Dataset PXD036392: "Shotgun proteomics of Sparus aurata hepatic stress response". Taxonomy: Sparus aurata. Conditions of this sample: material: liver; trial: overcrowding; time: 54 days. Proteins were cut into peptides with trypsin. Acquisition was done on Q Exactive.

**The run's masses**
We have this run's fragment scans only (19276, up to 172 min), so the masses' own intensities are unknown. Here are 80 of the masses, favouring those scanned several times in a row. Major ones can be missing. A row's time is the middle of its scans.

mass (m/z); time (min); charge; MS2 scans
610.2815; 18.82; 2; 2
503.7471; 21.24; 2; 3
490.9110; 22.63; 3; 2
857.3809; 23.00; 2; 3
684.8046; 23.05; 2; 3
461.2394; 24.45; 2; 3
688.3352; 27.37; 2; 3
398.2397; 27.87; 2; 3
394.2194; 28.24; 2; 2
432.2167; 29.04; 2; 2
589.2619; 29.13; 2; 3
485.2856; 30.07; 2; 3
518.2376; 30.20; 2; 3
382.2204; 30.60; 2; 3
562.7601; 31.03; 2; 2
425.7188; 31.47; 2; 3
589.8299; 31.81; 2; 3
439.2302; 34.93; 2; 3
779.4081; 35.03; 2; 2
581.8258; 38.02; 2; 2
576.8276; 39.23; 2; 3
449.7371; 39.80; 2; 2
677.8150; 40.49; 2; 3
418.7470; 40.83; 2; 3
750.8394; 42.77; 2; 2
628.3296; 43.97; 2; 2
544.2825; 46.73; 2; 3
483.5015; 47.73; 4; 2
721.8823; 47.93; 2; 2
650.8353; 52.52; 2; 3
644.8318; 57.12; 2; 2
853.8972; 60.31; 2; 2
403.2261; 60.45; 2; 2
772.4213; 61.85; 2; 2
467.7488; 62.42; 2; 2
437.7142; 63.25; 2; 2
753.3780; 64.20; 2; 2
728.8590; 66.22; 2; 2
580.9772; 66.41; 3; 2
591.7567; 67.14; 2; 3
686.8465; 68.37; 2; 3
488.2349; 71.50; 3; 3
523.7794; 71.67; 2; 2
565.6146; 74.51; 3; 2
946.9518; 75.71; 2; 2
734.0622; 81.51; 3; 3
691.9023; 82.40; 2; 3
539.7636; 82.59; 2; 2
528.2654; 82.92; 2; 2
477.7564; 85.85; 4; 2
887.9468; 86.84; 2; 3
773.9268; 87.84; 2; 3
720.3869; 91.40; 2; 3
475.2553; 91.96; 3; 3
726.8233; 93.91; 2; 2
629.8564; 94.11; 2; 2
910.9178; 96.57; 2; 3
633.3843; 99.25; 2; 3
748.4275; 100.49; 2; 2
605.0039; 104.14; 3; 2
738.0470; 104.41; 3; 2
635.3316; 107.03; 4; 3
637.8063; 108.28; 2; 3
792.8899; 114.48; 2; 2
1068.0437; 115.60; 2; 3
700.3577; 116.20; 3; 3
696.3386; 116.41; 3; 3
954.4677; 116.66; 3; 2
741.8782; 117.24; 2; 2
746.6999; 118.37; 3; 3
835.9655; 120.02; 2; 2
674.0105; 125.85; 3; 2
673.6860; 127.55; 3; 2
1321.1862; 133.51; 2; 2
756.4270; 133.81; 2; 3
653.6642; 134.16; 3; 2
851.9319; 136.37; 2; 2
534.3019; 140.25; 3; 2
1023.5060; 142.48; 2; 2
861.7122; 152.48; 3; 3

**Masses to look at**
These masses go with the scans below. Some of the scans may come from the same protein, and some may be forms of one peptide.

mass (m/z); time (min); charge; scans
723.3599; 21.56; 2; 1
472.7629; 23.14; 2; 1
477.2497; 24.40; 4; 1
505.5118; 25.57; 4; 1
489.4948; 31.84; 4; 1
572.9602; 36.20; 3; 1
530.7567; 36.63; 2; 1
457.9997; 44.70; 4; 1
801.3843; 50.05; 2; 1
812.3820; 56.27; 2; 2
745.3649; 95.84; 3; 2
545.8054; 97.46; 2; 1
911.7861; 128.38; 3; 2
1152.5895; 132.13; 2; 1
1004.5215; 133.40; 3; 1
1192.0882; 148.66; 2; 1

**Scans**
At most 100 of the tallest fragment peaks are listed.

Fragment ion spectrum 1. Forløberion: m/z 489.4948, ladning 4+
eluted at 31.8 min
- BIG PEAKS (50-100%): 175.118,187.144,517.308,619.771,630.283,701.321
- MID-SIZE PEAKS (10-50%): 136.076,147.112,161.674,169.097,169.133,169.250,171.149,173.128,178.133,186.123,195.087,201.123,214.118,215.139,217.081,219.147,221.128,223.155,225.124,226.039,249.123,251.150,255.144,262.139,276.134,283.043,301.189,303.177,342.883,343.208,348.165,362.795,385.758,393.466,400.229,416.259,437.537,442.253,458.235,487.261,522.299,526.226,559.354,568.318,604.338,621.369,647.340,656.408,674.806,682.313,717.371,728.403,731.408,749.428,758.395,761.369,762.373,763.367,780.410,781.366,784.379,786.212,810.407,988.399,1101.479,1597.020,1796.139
Ions assigned: 175.118 y1 | 303.177 y2 | 416.259 y3 | 517.308 y4 | 604.338 y5 | 251.150 b2 | 619.771 b11^2 | 348.165 b3-18 | 223.155 a2
Suggested sequence: HLDSSSNERPDISTIQR
Est. probability: 90%
Source protein: 5'-nucleotidase, cytosolic IIb (nt5c2b, A0A671U8F5)

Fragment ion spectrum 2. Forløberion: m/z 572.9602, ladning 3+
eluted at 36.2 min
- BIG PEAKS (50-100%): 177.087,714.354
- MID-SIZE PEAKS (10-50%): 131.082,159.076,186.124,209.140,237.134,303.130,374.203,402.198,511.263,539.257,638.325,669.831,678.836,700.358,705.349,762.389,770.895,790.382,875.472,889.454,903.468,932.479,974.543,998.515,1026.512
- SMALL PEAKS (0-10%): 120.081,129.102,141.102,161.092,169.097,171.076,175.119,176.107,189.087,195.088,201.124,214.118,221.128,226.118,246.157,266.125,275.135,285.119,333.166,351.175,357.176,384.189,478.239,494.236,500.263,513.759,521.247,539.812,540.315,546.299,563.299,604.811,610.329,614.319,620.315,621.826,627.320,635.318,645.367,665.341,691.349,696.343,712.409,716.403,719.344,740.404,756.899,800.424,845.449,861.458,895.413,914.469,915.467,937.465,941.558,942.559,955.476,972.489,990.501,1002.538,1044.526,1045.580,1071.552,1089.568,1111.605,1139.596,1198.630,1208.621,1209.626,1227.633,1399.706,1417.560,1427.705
Ions assigned: 177.087 y2 | 189.087 b2 | 303.130 b3 | 402.198 b4 | 539.257 b5 | 638.325 b6 | 1044.526 b9 | 635.318 b12^2 | 678.836 b13^2 | 1427.705 b14 | 714.354 b14^2 | 770.895 b15^2 | 159.076 y2-18 | 171.076 b2-18 | 285.119 b3-18 | 384.189 b4-18 | 521.247 b5-18 | 620.315 b6-18 | 1026.512 b9-18 | 513.759 b9-18^2 | 669.831 b13-18^2 | 705.349 b14-18^2 | 762.389 b15-17^2 | 161.092 a2 | 275.135 a3 | 374.203 a4 | 511.263 a5 | 610.329 a6 | 1399.706 a14 | 186.124 internal NV-28 | 201.124 internal IS | 209.140 internal VH-28 | 214.118 internal NV | 226.118 internal PGA | 237.134 internal VH | 351.175 internal NVH
Suggested sequence: STNVHVYSRPGASAISA
Est. probability: 99%
Source protein: Catalase (CAT, M9P0A8)

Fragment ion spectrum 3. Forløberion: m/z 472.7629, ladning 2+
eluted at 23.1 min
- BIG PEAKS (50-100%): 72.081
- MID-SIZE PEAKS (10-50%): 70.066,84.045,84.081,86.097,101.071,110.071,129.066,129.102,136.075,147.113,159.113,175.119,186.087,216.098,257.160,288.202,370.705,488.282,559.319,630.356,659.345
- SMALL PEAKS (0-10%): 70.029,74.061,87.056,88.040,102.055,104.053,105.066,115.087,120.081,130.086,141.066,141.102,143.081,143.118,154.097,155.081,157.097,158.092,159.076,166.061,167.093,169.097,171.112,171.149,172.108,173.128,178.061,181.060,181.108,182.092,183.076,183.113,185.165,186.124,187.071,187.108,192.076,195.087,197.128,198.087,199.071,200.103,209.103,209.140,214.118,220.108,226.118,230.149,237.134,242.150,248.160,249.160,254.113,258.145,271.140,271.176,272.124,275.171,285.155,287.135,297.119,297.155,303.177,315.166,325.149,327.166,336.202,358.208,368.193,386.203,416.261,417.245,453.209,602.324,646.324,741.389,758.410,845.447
Ions assigned: 175.119 y1 | 288.202 y2 | 417.245 y3 | 488.282 y4 | 559.319 y5 | 630.356 y6 | 758.410 y7 | 845.447 y8 | 187.108 b2 | 315.166 b3 | 386.203 b4 | 158.092 y1-17 | 271.176 y2-17 | 741.389 y7-17 | 370.705 y7-18^2 | 169.097 b2-18 | 297.155 b3-18 | 368.193 b4-18 | 159.113 a2 | 358.208 a4 | 115.087 internal AA-28 | 143.081 internal AA | 172.108 internal QA-28 | 198.087 internal SQ-18 | 200.103 internal QA | 214.118 internal AAA | 216.098 internal SQ | 254.113 internal AAE-18 | 271.140 internal QAA | 272.124 internal AAE | 287.135 internal SQA | 72.081 V immonium | 84.045 E-18 immonium | 86.097 L/I immonium | 101.071 Q immonium | 102.055 E immonium
Suggested sequence: VSQAAAELR
Est. probability: 99%
Source protein: Guanine nucleotide-binding protein subunit gamma (si:ch211-286b5.5, A0A671TKW1)

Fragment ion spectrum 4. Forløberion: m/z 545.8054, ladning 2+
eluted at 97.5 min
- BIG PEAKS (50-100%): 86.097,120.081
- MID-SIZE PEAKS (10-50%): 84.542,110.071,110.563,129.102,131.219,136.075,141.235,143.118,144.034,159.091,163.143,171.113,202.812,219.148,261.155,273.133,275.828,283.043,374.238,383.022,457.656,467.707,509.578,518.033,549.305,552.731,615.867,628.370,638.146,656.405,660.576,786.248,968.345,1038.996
Ions assigned: 261.155 y2 | 374.238 y3 | 171.113 b2 | 129.102 y1-18 | 143.118 a2 | 86.097 L/I immonium | 120.081 F immonium | 159.091 W immonium
Suggested sequence: VAFVNWINK
Est. probability: 30%
Could also be: other (confidence 70%)
Source protein: Lymphocyte cytosolic protein 1 (L-plastin) (LCP1, A0A671TQQ4), if the peptide is right

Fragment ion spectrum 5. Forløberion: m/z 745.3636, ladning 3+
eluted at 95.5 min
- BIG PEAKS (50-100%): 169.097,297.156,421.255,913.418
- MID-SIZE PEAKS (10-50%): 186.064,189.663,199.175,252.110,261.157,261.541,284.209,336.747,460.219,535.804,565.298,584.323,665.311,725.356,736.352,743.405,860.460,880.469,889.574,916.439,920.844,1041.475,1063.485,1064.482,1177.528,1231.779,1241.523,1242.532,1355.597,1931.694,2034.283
Ions assigned: 261.157 y3 | 1241.523 y11 | 169.097 b2 | 297.156 b3 | 460.219 b4 | 743.405 b7 | 880.469 b8 | 1063.485 y10-64 | 1177.528 y11-64 | 421.255 internal IAVH | 1064.482 y10-64 M+1 | 1242.532 y11 M+1
Suggested sequence: PAQYIAVHINPDQTM(ox)MFGGK
Est. probability: 45%
Could also be: PAQYIAVHINPDQTMM(ox)FGGK (confidence 40%); other (confidence 15%)
The doubt is over which residue is modified.
Source protein: Macrophage migration inhibitory factor (MIF, A0A671UYP2)

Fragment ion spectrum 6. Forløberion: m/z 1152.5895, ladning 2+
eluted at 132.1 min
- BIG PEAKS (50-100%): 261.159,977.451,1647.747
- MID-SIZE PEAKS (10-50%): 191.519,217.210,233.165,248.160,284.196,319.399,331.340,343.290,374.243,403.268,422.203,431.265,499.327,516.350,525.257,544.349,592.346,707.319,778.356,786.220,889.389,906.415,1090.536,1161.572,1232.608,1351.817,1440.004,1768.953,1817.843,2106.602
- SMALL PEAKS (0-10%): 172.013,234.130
Ions assigned: 248.160 y2 | 707.319 y6 | 778.356 y7 | 906.415 y8 | 977.451 y9 | 1090.536 y10 | 1161.572 y11 | 1232.608 y12 | 1647.747 y16 | 1817.843 y18 | 261.159 b2 | 374.243 b3 | 544.349 b5 | 889.389 y8-17 | 233.165 a2 | 516.350 a5 | 284.196 internal LLG | 431.265 internal FLLG
Suggested sequence: IFLLGLGDNEAAIAQASNEETK
Est. probability: 99%
Source protein: Signal recognition particle subunit SRP68 (SRP68, A0A671YGS2)

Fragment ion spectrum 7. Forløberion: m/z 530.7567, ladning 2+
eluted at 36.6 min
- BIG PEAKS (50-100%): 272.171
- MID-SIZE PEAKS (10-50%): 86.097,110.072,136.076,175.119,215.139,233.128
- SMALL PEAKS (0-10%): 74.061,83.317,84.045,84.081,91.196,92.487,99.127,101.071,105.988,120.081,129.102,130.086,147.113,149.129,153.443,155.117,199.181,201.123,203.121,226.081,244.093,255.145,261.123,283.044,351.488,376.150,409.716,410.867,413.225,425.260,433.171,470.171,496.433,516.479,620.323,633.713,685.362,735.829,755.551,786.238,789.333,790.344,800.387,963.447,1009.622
Ions assigned: 175.119 y1 | 272.171 y2 | 685.362 y6 | 800.387 y7 | 963.447 y8 | 261.123 b2 | 376.150 b3 | 433.171 b4 | 789.333 b7 | 255.145 y2-17 | 233.128 a2 | 244.093 internal QD | 84.045 Q-17 immonium | 86.097 L/I immonium | 101.071 Q immonium | 136.076 Y immonium
Suggested sequence: PYDGLQDPR
Est. probability: 99%
Source protein: Membrane-associated progesterone receptor component 1 (PGRMC1, A0A671UIM2)

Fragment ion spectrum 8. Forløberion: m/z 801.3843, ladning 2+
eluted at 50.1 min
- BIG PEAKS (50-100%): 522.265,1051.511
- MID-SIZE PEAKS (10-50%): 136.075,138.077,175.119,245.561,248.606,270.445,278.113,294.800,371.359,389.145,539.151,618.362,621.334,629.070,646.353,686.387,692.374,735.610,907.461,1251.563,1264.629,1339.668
Ions assigned: 522.265 y6 | 621.334 y7 | 692.374 y8 | 907.461 y11 | 1051.511 y13 | 1264.629 y16 | 1251.563 b16 | 278.113 internal YGG | 136.075 Y immonium
Suggested sequence: SSYGGVGSSGAAVGGGGFK
Est. probability: 90%
Source protein: Keratin, type II cytoskeletal 8-like (LOC115583920, A0A671XHD7) (or a close relative)

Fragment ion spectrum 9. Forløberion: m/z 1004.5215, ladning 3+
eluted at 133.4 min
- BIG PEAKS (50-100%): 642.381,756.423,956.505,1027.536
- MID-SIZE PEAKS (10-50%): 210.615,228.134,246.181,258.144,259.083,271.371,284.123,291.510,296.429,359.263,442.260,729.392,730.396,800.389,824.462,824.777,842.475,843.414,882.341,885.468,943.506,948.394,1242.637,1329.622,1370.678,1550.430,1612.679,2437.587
Ions assigned: 246.181 y2 | 359.263 y3 | 642.381 y6 | 756.423 y7 | 885.468 y8 | 956.505 y9 | 1027.536 y10 | 1370.678 y13 | 729.392 b7 | 842.475 b8 | 824.462 b8-18 | 228.134 internal NI | 258.144 internal IGS | 284.123 internal PDA
Suggested sequence: SFQGPVLIGSSQGGVNIEDVAAENPDAIVK
Est. probability: 90%
Source protein: Succinate--CoA ligase [ADP-forming] subunit beta, mitochondrial (SUCLA2, A0A671TS27)

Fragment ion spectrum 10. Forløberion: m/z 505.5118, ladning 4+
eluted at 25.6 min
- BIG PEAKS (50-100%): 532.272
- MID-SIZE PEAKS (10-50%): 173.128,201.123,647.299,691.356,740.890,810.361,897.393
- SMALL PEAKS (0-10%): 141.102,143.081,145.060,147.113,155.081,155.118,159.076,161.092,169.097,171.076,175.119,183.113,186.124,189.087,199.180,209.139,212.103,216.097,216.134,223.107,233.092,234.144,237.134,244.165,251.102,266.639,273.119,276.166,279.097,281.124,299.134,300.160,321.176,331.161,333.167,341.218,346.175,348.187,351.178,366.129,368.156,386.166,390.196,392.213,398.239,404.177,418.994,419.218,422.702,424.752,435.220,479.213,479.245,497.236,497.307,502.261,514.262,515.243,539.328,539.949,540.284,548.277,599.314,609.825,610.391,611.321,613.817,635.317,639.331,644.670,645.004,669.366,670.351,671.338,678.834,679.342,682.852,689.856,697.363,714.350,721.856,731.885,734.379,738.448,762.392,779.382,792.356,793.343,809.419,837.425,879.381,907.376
Compared with scan 2, this peptide measures about 302.16 Da heavier. The peaks in common include that scan's b2, b12^2, b13^2 and b14^2. Shifted by that mass: that scan's y2 to 479.245 (y5 here).
Ions assigned: 147.113 y1 | 234.144 y2 | 321.176 y3 | 161.092 y3^2 | 392.213 y4 | 479.245 y5 | 609.825 y13^2 | 691.356 y14^2 | 740.890 y15^2 | 809.419 y16^2 | 539.949 y16^3 | 644.670 y19^3 | 189.087 b2 | 635.317 b12^2 | 678.834 b13^2 | 714.350 b14^2 | 514.262 b15^3 | 216.134 y2-18 | 731.885 y15-18^2 | 171.076 b2-18 | 540.284 y16^3 M+1 | 645.004 y19^3 M+1 | 679.342 b13^2 M+1
Suggested sequence: STNVHVYSRPGASAISASSK
Est. probability: 99%
Source protein: Catalase (CAT, M9P0A8)
Probably mixed in: SGQQIVGPPK [z=2] - 145.060 b2 | 244.165 y2 | 273.119 b3 | 341.218 y3 | 398.239 y4 | 497.307 y5 | 610.391 y6 | 670.351 b7 | 738.448 y7

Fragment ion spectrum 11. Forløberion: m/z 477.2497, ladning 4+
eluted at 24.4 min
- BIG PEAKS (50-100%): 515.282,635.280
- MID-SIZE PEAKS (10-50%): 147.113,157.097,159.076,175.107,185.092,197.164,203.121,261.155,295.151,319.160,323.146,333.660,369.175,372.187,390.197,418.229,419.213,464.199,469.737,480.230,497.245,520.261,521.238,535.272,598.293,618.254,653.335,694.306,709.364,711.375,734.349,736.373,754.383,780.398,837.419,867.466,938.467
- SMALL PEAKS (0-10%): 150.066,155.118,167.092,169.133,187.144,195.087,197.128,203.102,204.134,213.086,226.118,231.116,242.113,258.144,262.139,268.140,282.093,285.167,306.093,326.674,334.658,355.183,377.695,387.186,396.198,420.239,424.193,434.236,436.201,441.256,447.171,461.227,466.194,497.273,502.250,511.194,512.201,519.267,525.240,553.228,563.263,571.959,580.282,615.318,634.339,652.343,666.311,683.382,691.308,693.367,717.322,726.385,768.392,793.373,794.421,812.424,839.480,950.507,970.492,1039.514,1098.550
Ions assigned: 147.113 y1 | 262.139 y2 | 319.160 y3 | 418.229 y4 | 515.282 y5 | 258.144 y5^2 | 652.343 y6 | 326.674 y6^2 | 709.364 y7 | 355.183 y7^2 | 780.398 y8 | 837.419 y9 | 419.213 y9^2 | 938.467 y10 | 469.737 y10^2 | 1039.514 y11 | 520.261 y11^2 | 157.097 b2 | 441.256 b4 | 653.335 b6 | 754.383 b7 | 377.695 b7^2 | 867.466 b8 | 434.236 b8^2 | 794.421 b16^2 | 497.273 y5-18 | 461.227 y10-17^2 | 736.373 b7-18 | 950.507 b9-18 | 726.385 a7 | 159.076 internal TG | 167.092 internal GH-28 | 169.133 internal PV-28 | 175.107 internal TT-28 | 185.092 internal PD-28 | 195.087 internal GH | 197.128 internal PV | 203.102 internal TT | 213.086 internal PD | 285.167 internal QR | 323.146 internal GAGH | 369.175 internal PVGD | 497.245 internal QRPD
Suggested sequence: GVQRPDTLTTGAGHPVGDK
Est. probability: 99%
Source protein: Catalase (CAT, M9P0A8)

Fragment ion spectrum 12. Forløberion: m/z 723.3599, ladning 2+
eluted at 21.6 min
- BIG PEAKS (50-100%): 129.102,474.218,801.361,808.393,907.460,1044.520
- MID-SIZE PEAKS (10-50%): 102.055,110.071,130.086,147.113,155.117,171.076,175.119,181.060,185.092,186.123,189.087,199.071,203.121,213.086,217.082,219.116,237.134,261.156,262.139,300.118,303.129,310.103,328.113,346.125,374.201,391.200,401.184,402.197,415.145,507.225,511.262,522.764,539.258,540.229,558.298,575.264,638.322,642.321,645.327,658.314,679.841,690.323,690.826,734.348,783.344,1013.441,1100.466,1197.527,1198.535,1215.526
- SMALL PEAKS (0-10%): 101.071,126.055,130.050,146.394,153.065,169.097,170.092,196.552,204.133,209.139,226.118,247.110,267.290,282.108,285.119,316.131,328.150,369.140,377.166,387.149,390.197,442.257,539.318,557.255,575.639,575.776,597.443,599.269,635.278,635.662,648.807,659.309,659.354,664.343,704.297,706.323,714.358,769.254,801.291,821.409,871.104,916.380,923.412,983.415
Against scan 2, this peptide measures about 271.15 Da lighter. Shared peaks include that scan's b2, b3, b4, b5, b6 and b9.
Ions assigned: 558.298 y6 | 645.327 y7 | 808.393 y8 | 907.460 y9 | 679.841 y13^2 | 189.087 b2 | 303.129 b3 | 402.197 b4 | 539.258 b5 | 638.322 b6 | 1044.520 b9 | 522.764 b9^2 | 171.076 b2-18 | 285.119 b3-18 | 374.201 a4 | 511.262 a5 | 714.358 prec-18^2 | 226.118 internal PGA | 110.071 H immonium
Suggested sequence: STNVHVYSRPGASA
Est. probability: 99%
Source protein: Catalase (CAT, M9P0A8)

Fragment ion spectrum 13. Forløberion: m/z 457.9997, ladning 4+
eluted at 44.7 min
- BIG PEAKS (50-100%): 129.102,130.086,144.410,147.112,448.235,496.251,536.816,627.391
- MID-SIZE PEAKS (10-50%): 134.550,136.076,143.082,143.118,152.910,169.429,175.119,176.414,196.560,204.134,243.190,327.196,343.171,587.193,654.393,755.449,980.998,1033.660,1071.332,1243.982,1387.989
Ions assigned: 147.112 y1 | 627.391 y5 | 755.449 y6 | 536.816 y9^2 | 343.171 b3 | 129.102 y1-18 | 130.086 y1-17
Suggested sequence: RGENSNVGFIQLNRPK
Est. probability: 90%
Source protein: Enoyl-CoA hydratase, mitochondrial (ECH, M9P050)

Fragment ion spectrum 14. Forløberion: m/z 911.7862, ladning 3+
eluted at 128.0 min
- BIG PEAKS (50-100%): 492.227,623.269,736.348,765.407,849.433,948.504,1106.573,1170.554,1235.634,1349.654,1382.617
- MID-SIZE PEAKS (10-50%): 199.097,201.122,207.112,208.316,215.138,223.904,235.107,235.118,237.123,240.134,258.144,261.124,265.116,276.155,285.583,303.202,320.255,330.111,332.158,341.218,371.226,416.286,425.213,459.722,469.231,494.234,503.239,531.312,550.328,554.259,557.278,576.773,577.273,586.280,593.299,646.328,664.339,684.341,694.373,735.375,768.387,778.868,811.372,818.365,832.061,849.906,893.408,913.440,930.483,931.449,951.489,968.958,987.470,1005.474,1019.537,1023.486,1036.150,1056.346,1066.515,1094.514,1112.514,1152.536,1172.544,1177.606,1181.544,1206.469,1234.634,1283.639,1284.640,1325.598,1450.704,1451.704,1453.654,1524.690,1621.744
Ions assigned: 276.155 y2 | 492.227 y4 | 623.269 y5 | 736.348 y6 | 948.504 y8 | 1019.537 y9 | 1106.573 y10 | 1177.606 y11 | 1234.634 y12 | 1349.654 y13 | 1450.704 y14 | 235.118 b2 | 593.299 b6 | 664.339 b7 | 735.375 b8 | 425.213 b9^2 | 1023.486 b11 | 1170.554 b12 | 1283.639 b13 | 778.868 b16^2 | 893.408 b19^2 | 258.144 y2-18 | 930.483 y8-18 | 646.328 b7-18 | 459.722 b10-18^2 | 1005.474 b11-18 | 503.239 b11-18^2 | 1152.536 b12-18 | 576.773 b12-18^2 | 577.273 b12-17^2 | 201.122 internal TV | 207.112 internal SF-28 | 215.138 internal LT | 235.107 internal SF | 371.226 internal SAVL | 1284.640 b13 M+1 | 1451.704 y14 M+1
Suggested sequence: PHGTVTAANSSFLTDGASAVLIMSEEK
Est. probability: 99%
Source protein: Trifunctional enzyme subunit beta, mitochondrial (HADHB, A0A671VLM2)

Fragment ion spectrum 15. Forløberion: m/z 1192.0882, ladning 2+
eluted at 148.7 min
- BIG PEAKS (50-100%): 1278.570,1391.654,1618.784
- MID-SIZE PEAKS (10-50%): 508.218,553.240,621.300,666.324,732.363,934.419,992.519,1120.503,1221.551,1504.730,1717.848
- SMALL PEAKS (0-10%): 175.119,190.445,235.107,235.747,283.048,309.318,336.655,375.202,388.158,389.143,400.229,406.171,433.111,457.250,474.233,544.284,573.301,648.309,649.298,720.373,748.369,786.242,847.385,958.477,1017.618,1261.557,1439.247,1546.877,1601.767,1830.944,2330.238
Ions assigned: 175.119 y1 | 400.229 y4 | 457.250 y5 | 544.284 y6 | 732.363 y8 | 847.385 y9 | 934.419 y10 | 1120.503 y11 | 1221.551 y12 | 1278.570 y13 | 1391.654 y14 | 1504.730 y15 | 1618.784 y16 | 1717.848 y17 | 1830.944 y18 | 235.107 b2 | 406.171 b4 | 553.240 b5 | 666.324 b6 | 992.519 b9 | 1601.767 y16-17 | 388.158 b4-18 | 389.143 b4-17 | 648.309 b6-18 | 649.298 b6-17 | 748.369 b7-17 | 375.202 internal NFL
Suggested sequence: FSGNFLVNLLGTWSDTSSGGPAR
Est. probability: 99%
Source protein: Protein transport protein SEC61 subunit alpha (SEC61A1, A0A671W4K6)

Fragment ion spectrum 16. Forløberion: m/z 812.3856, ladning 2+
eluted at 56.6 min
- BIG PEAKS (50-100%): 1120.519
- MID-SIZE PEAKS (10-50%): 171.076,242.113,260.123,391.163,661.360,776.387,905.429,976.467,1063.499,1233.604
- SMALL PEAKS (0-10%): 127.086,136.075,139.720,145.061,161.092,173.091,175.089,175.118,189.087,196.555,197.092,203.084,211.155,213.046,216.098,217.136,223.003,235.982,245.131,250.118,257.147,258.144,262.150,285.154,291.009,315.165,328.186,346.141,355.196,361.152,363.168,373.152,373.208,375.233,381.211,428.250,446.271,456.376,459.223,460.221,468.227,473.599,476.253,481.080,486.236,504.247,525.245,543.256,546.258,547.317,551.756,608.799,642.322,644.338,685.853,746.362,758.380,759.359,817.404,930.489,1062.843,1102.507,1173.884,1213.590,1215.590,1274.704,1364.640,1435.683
Ions assigned: 175.118 y1 | 262.150 y2 | 375.233 y3 | 446.271 y4 | 547.317 y5 | 661.360 y6 | 776.387 y7 | 905.429 y8 | 976.467 y9 | 1063.499 y10 | 1120.519 y11 | 1233.604 y12 | 1364.640 y13 | 1435.683 y14 | 189.087 b2 | 260.123 b3 | 391.163 b4 | 504.247 b5 | 644.338 y6-17 | 758.380 y7-18 | 759.359 y7-17 | 1102.507 y11-18 | 551.756 y11-18^2 | 1215.590 y12-18 | 171.076 b2-18 | 242.113 b3-18 | 373.152 b4-18 | 486.236 b5-18 | 543.256 b6-18 | 161.092 a2 | 363.168 a4 | 476.253 a5 | 145.061 internal GS | 173.091 internal TA | 175.089 internal AM-28 | 203.084 internal AM | 216.098 internal NT | 217.136 internal ML-28 | 245.131 internal ML | 258.144 internal LGS | 373.208 internal TALS
Suggested sequence: STAMLGSAEDNTALSR
Est. probability: 99%
Source protein: Sorting nexin-1 (SNX1, A0A671VPE9)

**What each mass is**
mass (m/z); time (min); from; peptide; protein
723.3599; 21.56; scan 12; STNVHVYSRPGASA; CAT
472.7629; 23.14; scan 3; VSQAAAELR; si:ch211-286b5.5
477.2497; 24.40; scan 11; GVQRPDTLTTGAGHPVGDK; CAT
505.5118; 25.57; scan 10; STNVHVYSRPGASAISASSK; CAT
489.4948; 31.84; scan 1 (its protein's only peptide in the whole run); HLDSSSNERPDISTIQR; nt5c2b (rests on one peptide)
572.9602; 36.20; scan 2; STNVHVYSRPGASAISA; CAT
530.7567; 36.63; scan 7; PYDGLQDPR; PGRMC1
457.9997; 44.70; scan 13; RGENSNVGFIQLNRPK; ECH
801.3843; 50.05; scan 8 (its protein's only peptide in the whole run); SSYGGVGSSGAAVGGGGFK; Keratin, type II cytoskeletal 8-like (A0A671XHD7) (or a close relative) (rests on one peptide)
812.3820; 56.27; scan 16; STAMLGSAEDNTALSR; SNX1
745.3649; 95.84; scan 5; PAQYIAVHINPDQTM(ox)MFGGK (site uncertain); MIF
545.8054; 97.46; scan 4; VAFVNWINK (only a guess); LCP1, if the peptide is right
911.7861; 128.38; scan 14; PHGTVTAANSSFLTDGASAVLIMSEEK; HADHB
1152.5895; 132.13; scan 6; IFLLGLGDNEAAIAQASNEETK; SRP68
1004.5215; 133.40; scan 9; SFQGPVLIGSSQGGVNIEDVAAENPDAIVK; SUCLA2
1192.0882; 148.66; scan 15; FSGNFLVNLLGTWSDTSSGGPAR; SEC61A1

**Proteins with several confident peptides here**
- Scans 2, 10, 11 and 12: 4 peptides of Catalase (CAT, M9P0A8). These scans cover residues 20-38 and 509-528 of its 529 residues.